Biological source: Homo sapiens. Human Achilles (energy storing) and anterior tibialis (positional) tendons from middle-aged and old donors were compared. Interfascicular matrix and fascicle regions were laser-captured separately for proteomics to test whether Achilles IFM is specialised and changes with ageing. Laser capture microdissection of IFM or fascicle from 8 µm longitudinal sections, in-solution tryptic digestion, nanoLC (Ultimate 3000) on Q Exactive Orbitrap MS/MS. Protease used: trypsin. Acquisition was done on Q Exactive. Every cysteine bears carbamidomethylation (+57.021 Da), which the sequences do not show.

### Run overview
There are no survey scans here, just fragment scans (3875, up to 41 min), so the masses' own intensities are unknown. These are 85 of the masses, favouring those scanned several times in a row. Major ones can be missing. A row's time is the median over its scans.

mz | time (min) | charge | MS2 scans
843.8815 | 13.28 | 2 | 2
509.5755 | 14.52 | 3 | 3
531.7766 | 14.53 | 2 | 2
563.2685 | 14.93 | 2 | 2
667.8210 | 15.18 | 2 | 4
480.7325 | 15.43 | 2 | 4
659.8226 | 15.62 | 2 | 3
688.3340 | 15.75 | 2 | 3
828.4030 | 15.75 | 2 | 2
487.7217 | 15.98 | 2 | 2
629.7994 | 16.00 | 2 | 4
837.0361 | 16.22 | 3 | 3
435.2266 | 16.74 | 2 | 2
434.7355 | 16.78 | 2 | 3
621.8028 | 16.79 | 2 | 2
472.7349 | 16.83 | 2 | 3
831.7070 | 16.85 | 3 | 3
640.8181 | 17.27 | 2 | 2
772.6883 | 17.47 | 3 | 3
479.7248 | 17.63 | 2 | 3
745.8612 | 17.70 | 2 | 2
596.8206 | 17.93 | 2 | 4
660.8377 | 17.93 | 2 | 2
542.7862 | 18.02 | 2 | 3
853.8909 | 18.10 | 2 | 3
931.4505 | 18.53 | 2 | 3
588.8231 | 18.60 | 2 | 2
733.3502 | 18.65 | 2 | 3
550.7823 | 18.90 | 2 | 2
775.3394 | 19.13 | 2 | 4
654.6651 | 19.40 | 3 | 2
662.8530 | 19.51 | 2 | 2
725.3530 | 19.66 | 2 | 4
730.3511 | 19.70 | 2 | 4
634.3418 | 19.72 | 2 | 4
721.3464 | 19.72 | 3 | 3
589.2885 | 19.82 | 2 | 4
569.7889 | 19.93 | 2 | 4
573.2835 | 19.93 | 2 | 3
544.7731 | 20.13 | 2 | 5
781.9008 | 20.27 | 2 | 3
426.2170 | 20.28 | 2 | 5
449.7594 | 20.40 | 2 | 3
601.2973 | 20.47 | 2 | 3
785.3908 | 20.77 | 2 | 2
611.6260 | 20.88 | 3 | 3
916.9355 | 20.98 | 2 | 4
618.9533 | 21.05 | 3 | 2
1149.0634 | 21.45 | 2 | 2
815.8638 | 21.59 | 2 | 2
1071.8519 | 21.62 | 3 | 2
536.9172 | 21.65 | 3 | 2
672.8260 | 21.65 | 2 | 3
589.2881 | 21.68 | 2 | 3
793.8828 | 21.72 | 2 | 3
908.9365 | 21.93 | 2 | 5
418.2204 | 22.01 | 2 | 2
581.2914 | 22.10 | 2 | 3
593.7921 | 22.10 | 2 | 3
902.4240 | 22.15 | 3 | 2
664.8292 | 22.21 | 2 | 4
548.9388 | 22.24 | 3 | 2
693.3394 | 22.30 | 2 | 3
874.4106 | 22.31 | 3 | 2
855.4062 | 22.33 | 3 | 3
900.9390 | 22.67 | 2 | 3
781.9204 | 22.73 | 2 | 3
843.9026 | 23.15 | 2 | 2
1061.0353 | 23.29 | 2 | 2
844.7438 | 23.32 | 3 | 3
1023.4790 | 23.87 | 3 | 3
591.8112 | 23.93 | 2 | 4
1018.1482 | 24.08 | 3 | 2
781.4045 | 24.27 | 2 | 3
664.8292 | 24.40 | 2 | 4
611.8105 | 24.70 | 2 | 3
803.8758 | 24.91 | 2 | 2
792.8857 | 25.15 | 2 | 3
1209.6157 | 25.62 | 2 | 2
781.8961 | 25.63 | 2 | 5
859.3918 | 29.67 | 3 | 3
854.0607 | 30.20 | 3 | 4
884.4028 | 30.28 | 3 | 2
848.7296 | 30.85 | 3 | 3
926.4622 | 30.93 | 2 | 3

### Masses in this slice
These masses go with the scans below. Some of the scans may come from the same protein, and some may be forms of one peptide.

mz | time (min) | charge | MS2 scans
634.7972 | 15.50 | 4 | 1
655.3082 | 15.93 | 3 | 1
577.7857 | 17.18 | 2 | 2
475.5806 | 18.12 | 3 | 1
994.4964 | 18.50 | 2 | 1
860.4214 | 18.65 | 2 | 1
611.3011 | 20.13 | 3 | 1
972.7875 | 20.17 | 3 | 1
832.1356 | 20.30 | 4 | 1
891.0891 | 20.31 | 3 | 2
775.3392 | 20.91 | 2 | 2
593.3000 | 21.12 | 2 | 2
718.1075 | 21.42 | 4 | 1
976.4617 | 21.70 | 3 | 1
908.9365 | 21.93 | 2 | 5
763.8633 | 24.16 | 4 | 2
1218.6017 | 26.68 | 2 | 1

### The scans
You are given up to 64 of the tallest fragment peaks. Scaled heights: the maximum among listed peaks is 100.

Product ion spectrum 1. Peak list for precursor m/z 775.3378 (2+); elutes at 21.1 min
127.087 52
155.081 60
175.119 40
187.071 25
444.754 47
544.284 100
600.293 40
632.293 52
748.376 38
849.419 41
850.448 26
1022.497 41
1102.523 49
Ion assignments: y1+ = 175.12, y6+ = 544.28, y8+ = 748.38, y9+ = 849.42, y13++ = 632.29, y12-CH4SO+ = 1102.52, y13-CH4SO++ = 600.29, GP-CO internal = 127.09, GP internal = 155.08
Putative peptide: GDGGPP(ox)GM(ox)TGFP(ox)GAAGR 0.20; alternatively GDGGP(ox)P(ox)GMTGFP(ox)GAAGR 0.15; alternatively anything else 0.65
Protein: Collagen alpha-2(I) chain (COL1A2, P08123), if the peptide is right

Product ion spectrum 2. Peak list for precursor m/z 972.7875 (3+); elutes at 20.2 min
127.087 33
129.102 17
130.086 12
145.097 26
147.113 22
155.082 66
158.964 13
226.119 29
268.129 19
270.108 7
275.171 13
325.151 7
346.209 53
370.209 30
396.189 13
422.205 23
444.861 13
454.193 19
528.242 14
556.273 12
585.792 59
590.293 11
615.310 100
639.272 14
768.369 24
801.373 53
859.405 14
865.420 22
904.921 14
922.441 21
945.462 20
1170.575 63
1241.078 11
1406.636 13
Ion assignments: y1+ = 147.11, y3+ = 275.17, y4+ = 346.21, y7+ = 615.31, y9+ = 801.37, y13+ = 1170.58, y13++ = 585.79, y20++ = 904.92, b5+ = 454.19, y1-H2O+ = 129.10, y1-NH3+ = 130.09, GP-CO internal = 127.09, GP internal = 155.08, GPA internal = 226.12, P(ox)GP internal = 268.13, PGD internal = 270.11, GPP(ox)G internal = 325.15, P(ox)GAK internal = 370.21, P(ox)GPPG internal = 422.21, P(ox)GAKGE internal = 556.27
Putative peptide: GEP(ox)GPPGPAGFAGPP(ox)GADGQP(ox)GAKGEPGDAGAK 0.25; alternatively GEPGPP(ox)GPAGFAGPP(ox)GADGQP(ox)GAKGEPGDAGAK 0.10; alternatively anything else 0.65
Protein: Collagen alpha-1(I) chain (COL1A1, P02452), if the peptide is right

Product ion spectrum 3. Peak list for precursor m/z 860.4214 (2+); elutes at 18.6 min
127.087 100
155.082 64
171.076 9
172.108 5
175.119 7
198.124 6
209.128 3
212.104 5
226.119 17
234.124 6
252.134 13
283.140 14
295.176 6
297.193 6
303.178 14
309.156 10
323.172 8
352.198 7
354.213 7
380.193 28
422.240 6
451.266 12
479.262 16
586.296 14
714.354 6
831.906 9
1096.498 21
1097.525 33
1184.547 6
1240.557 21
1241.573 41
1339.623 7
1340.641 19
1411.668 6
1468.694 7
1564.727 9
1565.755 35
Ion assignments: y1+ = 175.12, y3+ = 303.18, y6+ = 586.30, y8+ = 714.35, y12+ = 1097.53, y13+ = 1184.55, y14+ = 1241.57, y15+ = 1340.64, y16+ = 1411.67, y17+ = 1468.69, y18+ = 1565.76, y19++ = 831.91, b2+ = 155.08, b3+ = 252.13, b4+ = 309.16, b5+ = 380.19, b6+ = 479.26, b3-H2O+ = 234.12, a2+ = 127.09, a5+ = 352.20, a6+ = 451.27, P(ox)G internal = 171.08, PGA internal = 226.12, GAPG internal = 283.14, PPGA internal = 323.17, PPGAV internal = 422.24
Putative peptide: GPPGAVGSP(ox)GVNGAPGEAGR 0.70; alternatively anything else 0.30
Protein: Collagen alpha-2(I) chain (COL1A2, P08123), if the peptide is right

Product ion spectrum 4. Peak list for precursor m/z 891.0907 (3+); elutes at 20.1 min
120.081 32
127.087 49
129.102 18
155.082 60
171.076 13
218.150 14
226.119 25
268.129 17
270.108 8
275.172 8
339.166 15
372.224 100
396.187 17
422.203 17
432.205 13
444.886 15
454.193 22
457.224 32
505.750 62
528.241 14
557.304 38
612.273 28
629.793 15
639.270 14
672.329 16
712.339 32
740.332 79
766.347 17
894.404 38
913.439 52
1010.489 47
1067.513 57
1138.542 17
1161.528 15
Ion assignments: y2+ = 218.15, y3+ = 275.17, y4+ = 372.22, y6+ = 557.30, y7+ = 672.33, y10+ = 913.44, y10++ = 457.22, y11+ = 1010.49, y11++ = 505.75, y12+ = 1067.51, y13+ = 1138.54, b3+ = 226.12, b8+ = 740.33, b10+ = 894.40, b13+ = 1161.53, b14++ = 629.79, y1-H2O+ = 129.10, a8+ = 712.34, PG-CO internal = 127.09, PG internal = 155.08, P(ox)G internal = 171.08, GPP(ox) internal = 268.13, PGD internal = 270.11, P(ox)GPA internal = 339.17, P(ox)GPAG internal = 396.19, PGPP(ox)G internal = 422.20, PP(ox)GAD internal = 454.19, PGDRGE internal = 612.27, immonium F = 120.08
Putative peptide: GAPGDRGEPGPP(ox)GPAGFAGPP(ox)GADGQPGAK 0.35; alternatively anything else 0.65
Protein: Collagen alpha-1(I) chain (COL1A1, P02452), if the peptide is right

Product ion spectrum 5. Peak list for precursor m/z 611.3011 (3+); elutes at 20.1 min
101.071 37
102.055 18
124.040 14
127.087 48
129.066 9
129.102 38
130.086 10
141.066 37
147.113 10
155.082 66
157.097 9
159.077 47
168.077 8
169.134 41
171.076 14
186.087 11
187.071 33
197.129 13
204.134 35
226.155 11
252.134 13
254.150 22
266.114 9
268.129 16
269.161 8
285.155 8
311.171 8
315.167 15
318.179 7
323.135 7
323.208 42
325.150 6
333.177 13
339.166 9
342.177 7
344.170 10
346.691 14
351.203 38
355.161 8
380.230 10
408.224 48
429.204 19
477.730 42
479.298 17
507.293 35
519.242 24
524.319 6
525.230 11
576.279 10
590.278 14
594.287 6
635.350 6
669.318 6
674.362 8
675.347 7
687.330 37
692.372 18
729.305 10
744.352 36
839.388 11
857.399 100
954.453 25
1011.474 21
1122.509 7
Ion assignments: y1+ = 147.11, y2+ = 204.13, y3+ = 333.18, y5+ = 519.24, y6+ = 590.28, y7+ = 687.33, y7++ = 344.17, y8+ = 744.35, y9+ = 857.40, y9++ = 429.20, y10+ = 954.45, y10++ = 477.73, y11+ = 1011.47, b2+ = 187.07, b7+ = 594.29, y1-H2O+ = 129.10, y1-NH3+ = 130.09, y3-H2O+ = 315.17, y7-H2O+ = 669.32, y9-H2O+ = 839.39, y12-NH3+ = 1122.51, b3-H2O+ = 266.11, b4-H2O+ = 323.14, b7-H2O+ = 576.28, b8-H2O+ = 675.35, a2+ = 159.08, PG-CO internal = 127.09, AG internal = 129.07, PG internal = 155.08, VG internal = 157.10, PV-CO internal = 169.13, P(ox)G internal = 171.08, QG internal = 186.09, PV internal = 197.13, PGP internal = 252.13, GPV internal = 254.15, GPP(ox) internal = 268.13, GVQ internal = 285.16, GPVG internal = 311.17, GPP(ox)G internal = 325.15, P(ox)GPA internal = 339.17, GVQG internal = 342.18, PGPV internal = 351.20, PAGE internal = 355.16, PGPVG internal = 408.22, PGPVGV internal = 507.29, P(ox)GPAGE internal = 525.23, immonium Q = 101.07, immonium E = 102.06
Putative peptide: GEPGPVGVQGPP(ox)GPAGEEGK 0.90
Protein: Collagen alpha-1(I) chain (COL1A1, P02452)

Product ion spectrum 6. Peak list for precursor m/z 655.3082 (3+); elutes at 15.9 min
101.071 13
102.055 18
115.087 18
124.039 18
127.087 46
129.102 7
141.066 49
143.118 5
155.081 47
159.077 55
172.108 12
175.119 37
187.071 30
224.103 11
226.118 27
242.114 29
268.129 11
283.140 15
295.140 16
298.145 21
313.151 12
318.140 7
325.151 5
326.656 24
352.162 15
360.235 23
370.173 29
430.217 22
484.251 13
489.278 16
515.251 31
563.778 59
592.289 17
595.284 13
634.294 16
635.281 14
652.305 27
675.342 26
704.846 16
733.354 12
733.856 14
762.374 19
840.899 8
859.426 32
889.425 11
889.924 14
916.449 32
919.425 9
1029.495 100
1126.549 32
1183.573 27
Ion assignments: y1+ = 175.12, y3+ = 360.24, y4+ = 489.28, y6+ = 675.34, y7+ = 762.37, y8+ = 859.43, y8++ = 430.22, y9+ = 916.45, y10+ = 1029.50, y10++ = 515.25, y11+ = 1126.55, y11++ = 563.78, y12+ = 1183.57, y12++ = 592.29, y14++ = 704.85, y15++ = 733.35, y18++ = 840.90, y19++ = 889.43, b2+ = 187.07, y3-NH3++ = 172.11, b8-H2O+ = 635.28, a2+ = 159.08, PG-CO internal = 127.09, PG internal = 155.08, PGS-H2O internal = 224.10, PQ internal = 226.12, PGS internal = 242.11, GPP(ox) internal = 268.13, GPQ internal = 283.14, PGSA internal = 313.15, GPP(ox)G internal = 325.15, PGSAG internal = 370.17, immonium Q = 101.07, immonium E = 102.06, y15++ isotope = 733.86, y19++ isotope = 889.92
Putative peptide: GEPGSAGPQGPP(ox)GPSGEEGKR 0.90
Protein: Collagen alpha-2(I) chain (COL1A2, P08123)

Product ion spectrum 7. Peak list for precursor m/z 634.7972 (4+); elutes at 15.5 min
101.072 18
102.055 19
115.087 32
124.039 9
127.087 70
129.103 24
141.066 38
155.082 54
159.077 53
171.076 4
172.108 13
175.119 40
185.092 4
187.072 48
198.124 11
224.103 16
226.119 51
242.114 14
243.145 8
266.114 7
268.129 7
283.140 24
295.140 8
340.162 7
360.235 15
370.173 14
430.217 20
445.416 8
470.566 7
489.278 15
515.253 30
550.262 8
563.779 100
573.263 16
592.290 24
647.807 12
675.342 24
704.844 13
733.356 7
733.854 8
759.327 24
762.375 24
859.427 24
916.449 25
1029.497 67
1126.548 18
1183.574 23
Compared with scan 6, the neutral mass is about 572.26 Da heavier. The peaks in common include that scan's y10+, y10++, y11+, y11++, y12+, y12++, y14++ and y15++.
Ion assignments: y1+ = 175.12, y3+ = 360.24, y4+ = 489.28, y6+ = 675.34, y7+ = 762.38, y8+ = 859.43, y8++ = 430.22, y9+ = 916.45, y10+ = 1029.50, y10++ = 515.25, y11+ = 1126.55, y11++ = 563.78, y12+ = 1183.57, y12++ = 592.29, y14++ = 704.84, y15++ = 733.36, b2+ = 187.07, b6+ = 573.26, b8+ = 759.33, y3-NH3++ = 172.11, y13-NH3++ = 647.81, a2+ = 159.08, PG-CO internal = 127.09, PG internal = 155.08, P(ox)G internal = 171.08, PS internal = 185.09, PQ-CO internal = 198.12, PGS-H2O internal = 224.10, PQ internal = 226.12, PGS internal = 242.11, NK internal = 243.15, GPP(ox) internal = 268.13, GPQ internal = 283.14, GPQG internal = 340.16, PGSAG internal = 370.17, PQGPP(ox)G internal = 550.26, immonium Q = 101.07, immonium E = 102.06, y15++ isotope = 733.85
Putative peptide: GESGNKGEPGSAGPQGPP(ox)GPSGEEGKR 0.90
Protein: Collagen alpha-2(I) chain (COL1A2, P08123)

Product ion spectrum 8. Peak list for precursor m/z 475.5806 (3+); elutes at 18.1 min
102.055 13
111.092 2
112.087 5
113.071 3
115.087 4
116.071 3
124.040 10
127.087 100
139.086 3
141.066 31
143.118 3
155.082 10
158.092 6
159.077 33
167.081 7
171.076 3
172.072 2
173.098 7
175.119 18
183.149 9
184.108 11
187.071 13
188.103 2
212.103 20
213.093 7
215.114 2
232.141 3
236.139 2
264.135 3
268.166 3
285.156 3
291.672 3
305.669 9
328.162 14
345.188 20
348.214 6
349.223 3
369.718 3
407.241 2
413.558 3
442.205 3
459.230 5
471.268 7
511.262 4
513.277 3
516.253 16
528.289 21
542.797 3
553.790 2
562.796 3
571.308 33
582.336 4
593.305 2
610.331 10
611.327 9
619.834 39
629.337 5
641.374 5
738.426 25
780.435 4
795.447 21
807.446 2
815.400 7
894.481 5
Ion assignments: y1+ = 175.12, y2+ = 232.14, y3+ = 345.19, y3++ = 173.10, y4+ = 459.23, y5+ = 516.25, y6+ = 629.34, y8+ = 815.40, y10++ = 542.80, y11++ = 571.31, y12++ = 619.83, y12+++ = 413.56, b2+ = 187.07, b6+ = 610.33, b6++ = 305.67, y1-NH3+ = 158.09, y2-NH3+ = 215.11, y3-NH3+ = 328.16, y4-NH3+ = 442.21, y11-NH3++ = 562.80, y12-NH3++ = 611.33, b6-NH3+ = 593.31, a2+ = 159.08, a6+ = 582.34, PG-CO internal = 127.09, PG internal = 155.08, P(ox)G internal = 171.08, GN internal = 172.07, PGL internal = 268.17, IGN internal = 285.16, immonium E = 102.06, immonium R-NH3 = 112.09
Putative peptide: GEPGLRGEIGNP(ox)GR 0.90
Protein: Collagen alpha-2(I) chain (COL1A2, P08123)

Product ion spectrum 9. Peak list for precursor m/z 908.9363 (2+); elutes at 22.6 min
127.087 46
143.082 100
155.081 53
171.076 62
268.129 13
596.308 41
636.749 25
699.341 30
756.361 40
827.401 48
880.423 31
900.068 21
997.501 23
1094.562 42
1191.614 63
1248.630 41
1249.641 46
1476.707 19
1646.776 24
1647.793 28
Ion assignments: y7+ = 699.34, y8+ = 756.36, y9+ = 827.40, y11+ = 997.50, y12+ = 1094.56, y13+ = 1191.61, y13++ = 596.31, y14+ = 1248.63, y16+ = 1476.71, y18+ = 1646.78, y19++ = 880.42, b2+ = 171.08, a2+ = 143.08, GP-CO internal = 127.09, GP internal = 155.08, P(ox)GP internal = 268.13, y14+ isotope = 1249.64, y18+ isotope = 1647.79
Putative peptide: GP(ox)P(ox)GPMGPPGLAGPPGESGR 0.30; alternatively GP(ox)P(ox)GPMGPPGIAGPPGESGR 0.30; alternatively GPP(ox)GPM(ox)GPPGLAGPPGESGR 0.05; alternatively GPP(ox)GP(ox)MGPPGLAGPPGESGR 0.05; alternatively anything else 0.30
Protein: Collagen alpha-1(I) chain (COL1A1, P02452), if the peptide is right

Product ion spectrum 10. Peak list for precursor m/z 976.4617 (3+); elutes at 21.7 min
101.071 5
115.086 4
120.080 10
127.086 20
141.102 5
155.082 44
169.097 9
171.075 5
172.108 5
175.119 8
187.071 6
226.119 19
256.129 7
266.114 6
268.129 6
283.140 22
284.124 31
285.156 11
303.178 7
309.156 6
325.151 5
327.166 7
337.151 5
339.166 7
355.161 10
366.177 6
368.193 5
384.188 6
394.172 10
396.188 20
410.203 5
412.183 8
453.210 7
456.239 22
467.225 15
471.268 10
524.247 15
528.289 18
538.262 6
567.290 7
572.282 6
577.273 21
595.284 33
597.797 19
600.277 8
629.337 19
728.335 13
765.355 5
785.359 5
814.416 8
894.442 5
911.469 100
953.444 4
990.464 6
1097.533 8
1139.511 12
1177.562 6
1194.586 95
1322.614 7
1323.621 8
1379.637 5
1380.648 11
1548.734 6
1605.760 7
Ion assignments: none
Putative peptide: no confident match

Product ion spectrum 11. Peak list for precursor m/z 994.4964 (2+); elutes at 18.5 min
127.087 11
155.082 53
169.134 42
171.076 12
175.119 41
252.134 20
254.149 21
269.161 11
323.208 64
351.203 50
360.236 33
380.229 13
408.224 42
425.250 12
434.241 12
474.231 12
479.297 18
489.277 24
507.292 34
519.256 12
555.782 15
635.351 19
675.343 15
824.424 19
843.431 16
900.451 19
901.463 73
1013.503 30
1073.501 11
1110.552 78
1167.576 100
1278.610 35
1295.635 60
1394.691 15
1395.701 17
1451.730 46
Against scan 5, the neutral mass is about 156.10 Da heavier. Shifted by that mass: that scan's y2+ to 360.24 (y3+ here), y3+ to 489.28 (y4+ here), y5+ to 675.34 (y6+ here), y7+ to 843.43 (y8+ here), y8+ to 900.45 (y9+ here).
Ion assignments: y1+ = 175.12, y3+ = 360.24, y4+ = 489.28, y6+ = 675.34, y8+ = 843.43, y9+ = 900.45, y10+ = 1013.50, y11+ = 1110.55, y11++ = 555.78, y12+ = 1167.58, y13+ = 1295.64, y14+ = 1394.69, y15+ = 1451.73, y17++ = 824.42, y19++ = 901.46, y13-NH3+ = 1278.61, b6-H2O+ = 519.26, PG-CO internal = 127.09, PG internal = 155.08, P(ox)G internal = 171.08, PGP internal = 252.13, GPV internal = 254.15, PGPV internal = 351.20, PGPVG internal = 408.22, PGPVGV internal = 507.29, y14+ isotope = 1395.70
Putative peptide: GEPGPVGVQGPP(ox)GPAGEEGKR 0.90
Protein: Collagen alpha-1(I) chain (COL1A1, P02452)

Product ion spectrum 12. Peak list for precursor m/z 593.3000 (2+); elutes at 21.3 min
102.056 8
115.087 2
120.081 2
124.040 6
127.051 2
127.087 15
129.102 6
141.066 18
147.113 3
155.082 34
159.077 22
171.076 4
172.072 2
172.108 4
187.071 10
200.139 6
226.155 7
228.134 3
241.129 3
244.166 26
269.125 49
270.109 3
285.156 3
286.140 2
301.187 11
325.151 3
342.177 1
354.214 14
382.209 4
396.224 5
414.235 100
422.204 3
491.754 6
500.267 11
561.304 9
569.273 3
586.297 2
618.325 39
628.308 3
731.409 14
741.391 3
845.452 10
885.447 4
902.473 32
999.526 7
Ion assignments: y1+ = 147.11, y2+ = 244.17, y3+ = 301.19, y4+ = 414.24, y5+ = 561.30, y6+ = 618.33, y7+ = 731.41, y8+ = 845.45, y9+ = 902.47, y10+ = 999.53, y10++ = 500.27, b2+ = 187.07, y1-H2O+ = 129.10, y2-H2O+ = 226.16, y4-H2O+ = 396.22, y9-NH3+ = 885.45, y10-NH3++ = 491.75, a2+ = 159.08, PG-CO internal = 127.09, PG internal = 155.08, P(ox)G internal = 171.08, GN internal = 172.07, NI-CO internal = 200.14, NI internal = 228.13, PGN internal = 269.13, GNI internal = 285.16, GNIG internal = 342.18, PGNI internal = 382.21, PGNIGF internal = 586.30, immonium E = 102.06, immonium F = 120.08
Putative peptide: GEPGNIGFP(ox)GPK 0.90
Protein: Collagen alpha-2(I) chain (COL1A2, P08123)

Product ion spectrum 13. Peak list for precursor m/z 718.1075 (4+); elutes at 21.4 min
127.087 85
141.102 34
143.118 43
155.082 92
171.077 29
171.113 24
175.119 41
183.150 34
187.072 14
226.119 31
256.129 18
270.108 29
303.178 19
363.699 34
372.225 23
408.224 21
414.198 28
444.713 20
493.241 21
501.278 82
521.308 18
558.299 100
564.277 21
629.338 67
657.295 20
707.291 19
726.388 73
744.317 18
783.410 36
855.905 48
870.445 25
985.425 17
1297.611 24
Ion assignments: y1+ = 175.12, y3+ = 303.18, y5+ = 501.28, y6+ = 558.30, y7+ = 629.34, y8+ = 726.39, y8++ = 363.70, y9+ = 783.41, y10+ = 870.45, y15+ = 1297.61, y19++ = 855.91, b2+ = 171.11, b5-H2O+ = 408.22, b6-H2O+ = 521.31, a2+ = 143.12, GP-CO internal = 127.09, GP internal = 155.08, P(ox)G internal = 171.08, GE internal = 187.07, GPA internal = 226.12, TGP internal = 256.13, P(ox)GDK internal = 414.20, PP(ox)GPAG internal = 493.24
Putative peptide: GLTGPIGPP(ox)GPAGAP(ox)GDKGESGPSGPAGPTGAR 0.30; alternatively anything else 0.70
Protein: Collagen alpha-1(I) chain (COL1A1, P02452), if the peptide is right

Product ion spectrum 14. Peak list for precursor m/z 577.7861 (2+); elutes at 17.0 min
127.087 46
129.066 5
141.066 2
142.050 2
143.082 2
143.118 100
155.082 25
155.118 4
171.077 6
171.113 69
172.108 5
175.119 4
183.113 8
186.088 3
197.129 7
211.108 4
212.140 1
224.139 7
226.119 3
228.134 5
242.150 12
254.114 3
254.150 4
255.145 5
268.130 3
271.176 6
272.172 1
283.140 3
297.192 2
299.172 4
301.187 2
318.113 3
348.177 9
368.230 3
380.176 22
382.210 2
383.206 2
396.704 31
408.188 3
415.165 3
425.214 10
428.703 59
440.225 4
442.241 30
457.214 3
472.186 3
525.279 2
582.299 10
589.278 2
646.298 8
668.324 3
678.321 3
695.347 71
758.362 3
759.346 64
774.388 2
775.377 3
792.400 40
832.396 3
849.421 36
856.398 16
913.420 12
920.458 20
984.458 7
Ion assignments: y1+ = 175.12, y2+ = 272.17, y4+ = 442.24, y5+ = 589.28, y6+ = 646.30, y7+ = 759.35, y7++ = 380.18, y8+ = 856.40, y8++ = 428.70, y9+ = 913.42, y9++ = 457.21, y10+ = 984.46, b2+ = 171.11, b3+ = 242.15, b4+ = 299.17, y2-NH3+ = 255.15, y4-NH3+ = 425.21, y5-CH4SO+ = 525.28, y6-CH4SO+ = 582.30, y7-CH4SO+ = 695.35, y7-CH4SO++ = 348.18, y8-CH4SO+ = 792.40, y8-CH4SO++ = 396.70, y9-CH4SO+ = 849.42, y10-CH4SO+ = 920.46, b3-H2O+ = 224.14, a2+ = 143.12, a4+ = 271.18, GP-CO internal = 127.09, AG internal = 129.07, P(ox)G-CO internal = 143.08, GP internal = 155.08, P(ox)G internal = 171.08, PP(ox)-CO internal = 183.11, PP(ox) internal = 211.11, AGP internal = 226.12, GPP(ox) internal = 268.13, P(ox)GM(ox) internal = 318.11, PP(ox)GM(ox) internal = 415.17
Putative peptide: GLAGPP(ox)GM(ox)P(ox)GPR 0.75; alternatively anything else 0.25
Protein: Collagen alpha-1(III) chain (COL3A1, P02461), if the peptide is right

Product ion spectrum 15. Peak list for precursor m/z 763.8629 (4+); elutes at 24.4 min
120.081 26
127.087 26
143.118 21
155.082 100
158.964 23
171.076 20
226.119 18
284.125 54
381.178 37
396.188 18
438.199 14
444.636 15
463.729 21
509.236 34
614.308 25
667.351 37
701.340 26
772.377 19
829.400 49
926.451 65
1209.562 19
Ion assignments: y6+ = 614.31, y7+ = 701.34, y8+ = 772.38, y9+ = 829.40, y10+ = 926.45, y10++ = 463.73, y13+ = 1209.56, a2+ = 143.12, GP-CO internal = 127.09, GP internal = 155.08, P(ox)G internal = 171.08, PQ internal = 226.12, GEP internal = 284.13, P(ox)GPP(ox) internal = 381.18, QGPP(ox) internal = 396.19, P(ox)GPP(ox)G internal = 438.20, P(ox)GPP(ox)GA internal = 509.24, immonium F = 120.08
Putative peptide: GLP(ox)GPP(ox)GAPGPQGFQGPP(ox)GEPGEPGASGPMGPR 0.15; alternatively GLP(ox)GPP(ox)GAP(ox)GPQGFQGPPGEPGEPGASGPMGPR 0.15; alternatively anything else 0.70
Protein: Collagen alpha-1(I) chain (COL1A1, P02452), if the peptide is right

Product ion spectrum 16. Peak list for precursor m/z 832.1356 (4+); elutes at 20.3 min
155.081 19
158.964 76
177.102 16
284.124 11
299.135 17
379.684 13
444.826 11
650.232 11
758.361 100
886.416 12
Ion assignments: y7+ = 758.36, y7++ = 379.68, y9+ = 886.42, a2+ = 177.10, GP internal = 155.08, P(ox)GQ internal = 299.14
Putative peptide: GFSGLDGAKGDAGPAGPKGEP(ox)GSP(ox)GENGAP(ox)GQMGPR 0.25; alternatively anything else 0.75
Protein: Collagen alpha-1(I) chain (COL1A1, P02452), if the peptide is right

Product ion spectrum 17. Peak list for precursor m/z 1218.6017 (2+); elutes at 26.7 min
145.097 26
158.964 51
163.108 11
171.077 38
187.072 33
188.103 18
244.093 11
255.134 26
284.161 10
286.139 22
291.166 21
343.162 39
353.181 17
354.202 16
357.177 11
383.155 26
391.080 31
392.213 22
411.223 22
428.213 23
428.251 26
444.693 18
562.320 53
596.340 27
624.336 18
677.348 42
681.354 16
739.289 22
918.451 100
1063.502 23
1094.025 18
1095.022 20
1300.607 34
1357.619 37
Ion assignments: y6+ = 596.34, b2+ = 187.07, b3+ = 286.14, b4+ = 343.16
Putative peptide: GEVGAPGSKGEAGPTGPMGAMGPLGPR via the M+1 peak 0.60; alternatively anything else 0.40
Protein: Collagen alpha-2(V) chain (COL5A2, P05997), if the peptide is right

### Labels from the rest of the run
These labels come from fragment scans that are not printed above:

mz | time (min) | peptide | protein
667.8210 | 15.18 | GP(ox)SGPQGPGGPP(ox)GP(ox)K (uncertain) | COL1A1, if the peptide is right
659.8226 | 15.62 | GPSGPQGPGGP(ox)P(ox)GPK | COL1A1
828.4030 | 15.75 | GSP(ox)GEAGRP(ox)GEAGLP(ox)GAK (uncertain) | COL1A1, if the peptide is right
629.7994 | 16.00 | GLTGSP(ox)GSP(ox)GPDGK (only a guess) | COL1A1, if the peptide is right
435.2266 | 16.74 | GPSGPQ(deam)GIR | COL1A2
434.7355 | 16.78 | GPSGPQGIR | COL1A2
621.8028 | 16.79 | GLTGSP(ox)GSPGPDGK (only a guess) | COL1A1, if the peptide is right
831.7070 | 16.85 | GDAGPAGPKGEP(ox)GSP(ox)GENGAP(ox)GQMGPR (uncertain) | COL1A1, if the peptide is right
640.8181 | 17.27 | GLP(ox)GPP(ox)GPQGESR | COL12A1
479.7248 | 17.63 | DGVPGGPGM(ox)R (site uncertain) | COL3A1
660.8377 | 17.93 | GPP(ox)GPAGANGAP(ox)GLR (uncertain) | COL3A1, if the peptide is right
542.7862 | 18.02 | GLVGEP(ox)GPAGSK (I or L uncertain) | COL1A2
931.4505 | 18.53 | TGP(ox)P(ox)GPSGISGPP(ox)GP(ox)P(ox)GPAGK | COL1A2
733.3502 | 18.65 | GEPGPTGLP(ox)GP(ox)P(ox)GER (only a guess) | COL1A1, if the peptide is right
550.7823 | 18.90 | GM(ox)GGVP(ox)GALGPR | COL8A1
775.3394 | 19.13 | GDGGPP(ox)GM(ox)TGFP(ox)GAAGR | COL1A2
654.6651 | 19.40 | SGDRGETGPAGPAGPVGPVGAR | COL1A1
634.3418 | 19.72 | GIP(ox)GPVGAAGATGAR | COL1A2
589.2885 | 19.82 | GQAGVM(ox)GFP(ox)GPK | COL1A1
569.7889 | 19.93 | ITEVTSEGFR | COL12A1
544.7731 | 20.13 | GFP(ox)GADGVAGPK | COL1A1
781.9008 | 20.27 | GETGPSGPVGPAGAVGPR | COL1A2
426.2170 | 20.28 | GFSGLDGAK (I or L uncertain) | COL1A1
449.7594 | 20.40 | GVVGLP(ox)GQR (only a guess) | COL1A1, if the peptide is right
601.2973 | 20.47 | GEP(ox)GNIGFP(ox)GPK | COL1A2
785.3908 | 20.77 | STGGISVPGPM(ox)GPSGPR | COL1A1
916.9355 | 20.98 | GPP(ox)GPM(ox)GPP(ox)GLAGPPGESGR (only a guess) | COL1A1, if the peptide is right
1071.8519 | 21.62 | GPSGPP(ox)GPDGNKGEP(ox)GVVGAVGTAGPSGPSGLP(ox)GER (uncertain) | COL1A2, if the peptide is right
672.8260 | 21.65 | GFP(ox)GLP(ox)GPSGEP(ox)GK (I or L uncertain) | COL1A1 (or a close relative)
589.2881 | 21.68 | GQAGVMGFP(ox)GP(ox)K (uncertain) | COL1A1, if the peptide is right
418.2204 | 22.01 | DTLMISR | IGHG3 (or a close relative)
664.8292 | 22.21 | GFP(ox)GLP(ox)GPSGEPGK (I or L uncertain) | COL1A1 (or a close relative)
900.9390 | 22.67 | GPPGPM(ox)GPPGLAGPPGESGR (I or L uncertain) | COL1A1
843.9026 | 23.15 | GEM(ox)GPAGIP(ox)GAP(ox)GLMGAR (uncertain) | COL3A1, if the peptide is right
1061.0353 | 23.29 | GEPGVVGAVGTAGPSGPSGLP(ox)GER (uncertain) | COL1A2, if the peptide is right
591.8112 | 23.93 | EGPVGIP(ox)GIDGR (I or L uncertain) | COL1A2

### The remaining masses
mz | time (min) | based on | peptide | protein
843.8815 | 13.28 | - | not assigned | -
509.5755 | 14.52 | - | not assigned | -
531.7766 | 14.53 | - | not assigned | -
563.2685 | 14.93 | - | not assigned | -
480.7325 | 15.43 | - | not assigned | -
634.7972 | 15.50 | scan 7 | GESGNKGEPGSAGPQGPP(ox)GPSGEEGKR | COL1A2
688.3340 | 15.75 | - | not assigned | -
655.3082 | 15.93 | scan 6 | GEPGSAGPQGPP(ox)GPSGEEGKR | COL1A2
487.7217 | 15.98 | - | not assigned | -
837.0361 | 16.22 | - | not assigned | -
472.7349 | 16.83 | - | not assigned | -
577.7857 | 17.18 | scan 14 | GLAGPP(ox)GM(ox)P(ox)GPR (uncertain) | COL3A1, if the peptide is right
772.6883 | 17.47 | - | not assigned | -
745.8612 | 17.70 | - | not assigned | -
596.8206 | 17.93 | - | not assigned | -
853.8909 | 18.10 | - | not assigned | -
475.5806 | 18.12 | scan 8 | GEPGLRGEIGNP(ox)GR | COL1A2
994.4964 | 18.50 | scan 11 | GEPGPVGVQGPP(ox)GPAGEEGKR | COL1A1
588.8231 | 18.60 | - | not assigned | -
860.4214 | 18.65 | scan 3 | GPPGAVGSP(ox)GVNGAPGEAGR (uncertain) | COL1A2, if the peptide is right
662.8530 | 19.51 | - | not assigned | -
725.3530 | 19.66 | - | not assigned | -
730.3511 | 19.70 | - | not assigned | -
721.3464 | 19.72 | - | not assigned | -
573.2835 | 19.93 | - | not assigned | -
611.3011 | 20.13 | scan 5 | GEPGPVGVQGPP(ox)GPAGEEGK | COL1A1
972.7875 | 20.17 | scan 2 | GEP(ox)GPPGPAGFAGPP(ox)GADGQP(ox)GAKGEPGDAGAK (only a guess) | COL1A1, if the peptide is right
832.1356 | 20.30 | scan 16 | GFSGLDGAKGDAGPAGPKGEP(ox)GSP(ox)GENGAP(ox)GQMGPR (only a guess) | COL1A1, if the peptide is right
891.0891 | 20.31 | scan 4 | GAPGDRGEPGPP(ox)GPAGFAGPP(ox)GADGQPGAK (only a guess) | COL1A1, if the peptide is right
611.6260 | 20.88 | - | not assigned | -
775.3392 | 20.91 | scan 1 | GDGGPP(ox)GM(ox)TGFP(ox)GAAGR (only a guess) | COL1A2, if the peptide is right
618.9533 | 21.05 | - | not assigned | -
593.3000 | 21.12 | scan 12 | GEPGNIGFP(ox)GPK | COL1A2
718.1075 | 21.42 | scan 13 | GLTGPIGPP(ox)GPAGAP(ox)GDKGESGPSGPAGPTGAR (only a guess) | COL1A1, if the peptide is right
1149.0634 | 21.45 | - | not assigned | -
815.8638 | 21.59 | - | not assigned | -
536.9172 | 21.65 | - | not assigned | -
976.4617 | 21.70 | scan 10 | not assigned | -
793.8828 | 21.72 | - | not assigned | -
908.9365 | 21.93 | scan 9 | GP(ox)P(ox)GPMGPPGLAGPPGESGR (only a guess) | COL1A1, if the peptide is right
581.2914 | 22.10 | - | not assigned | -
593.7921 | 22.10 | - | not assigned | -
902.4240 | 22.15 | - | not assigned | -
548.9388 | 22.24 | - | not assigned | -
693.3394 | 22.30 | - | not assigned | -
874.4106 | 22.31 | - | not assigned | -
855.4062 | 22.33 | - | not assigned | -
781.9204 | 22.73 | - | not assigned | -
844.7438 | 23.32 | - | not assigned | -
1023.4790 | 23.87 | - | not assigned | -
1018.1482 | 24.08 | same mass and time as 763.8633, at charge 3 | GLP(ox)GPP(ox)GAPGPQGFQGPP(ox)GEPGEPGASGPMGPR (only a guess) | COL1A1, if the peptide is right
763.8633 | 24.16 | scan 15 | GLP(ox)GPP(ox)GAPGPQGFQGPP(ox)GEPGEPGASGPMGPR (only a guess) | COL1A1, if the peptide is right
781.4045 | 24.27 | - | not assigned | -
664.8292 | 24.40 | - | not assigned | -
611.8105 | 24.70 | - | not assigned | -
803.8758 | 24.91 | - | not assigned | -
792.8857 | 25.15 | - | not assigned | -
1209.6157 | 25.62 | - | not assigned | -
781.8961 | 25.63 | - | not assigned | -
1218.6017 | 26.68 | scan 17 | GEVGAPGSKGEAGPTGPMGAMGPLGPR via the M+1 peak (uncertain) | COL5A2, if the peptide is right
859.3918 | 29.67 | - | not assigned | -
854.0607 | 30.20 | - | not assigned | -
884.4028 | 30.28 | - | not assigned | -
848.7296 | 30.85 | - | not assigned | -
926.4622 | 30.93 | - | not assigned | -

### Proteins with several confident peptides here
- Scans 5 and 11: 2 peptides of Collagen alpha-1(I) chain (COL1A1, P02452). These scans cover residues 449-469 of its 1464 residues. Scans 2, 4, 9, 13, 15 and 16 may belong here too.
- Scans 6, 7, 8 and 12: 4 peptides of Collagen alpha-2(I) chain (COL1A2, P08123). These scans cover residues 355-381, 487-498 and 658-671 of its 1366 residues. Scans 1 and 3 may belong here too.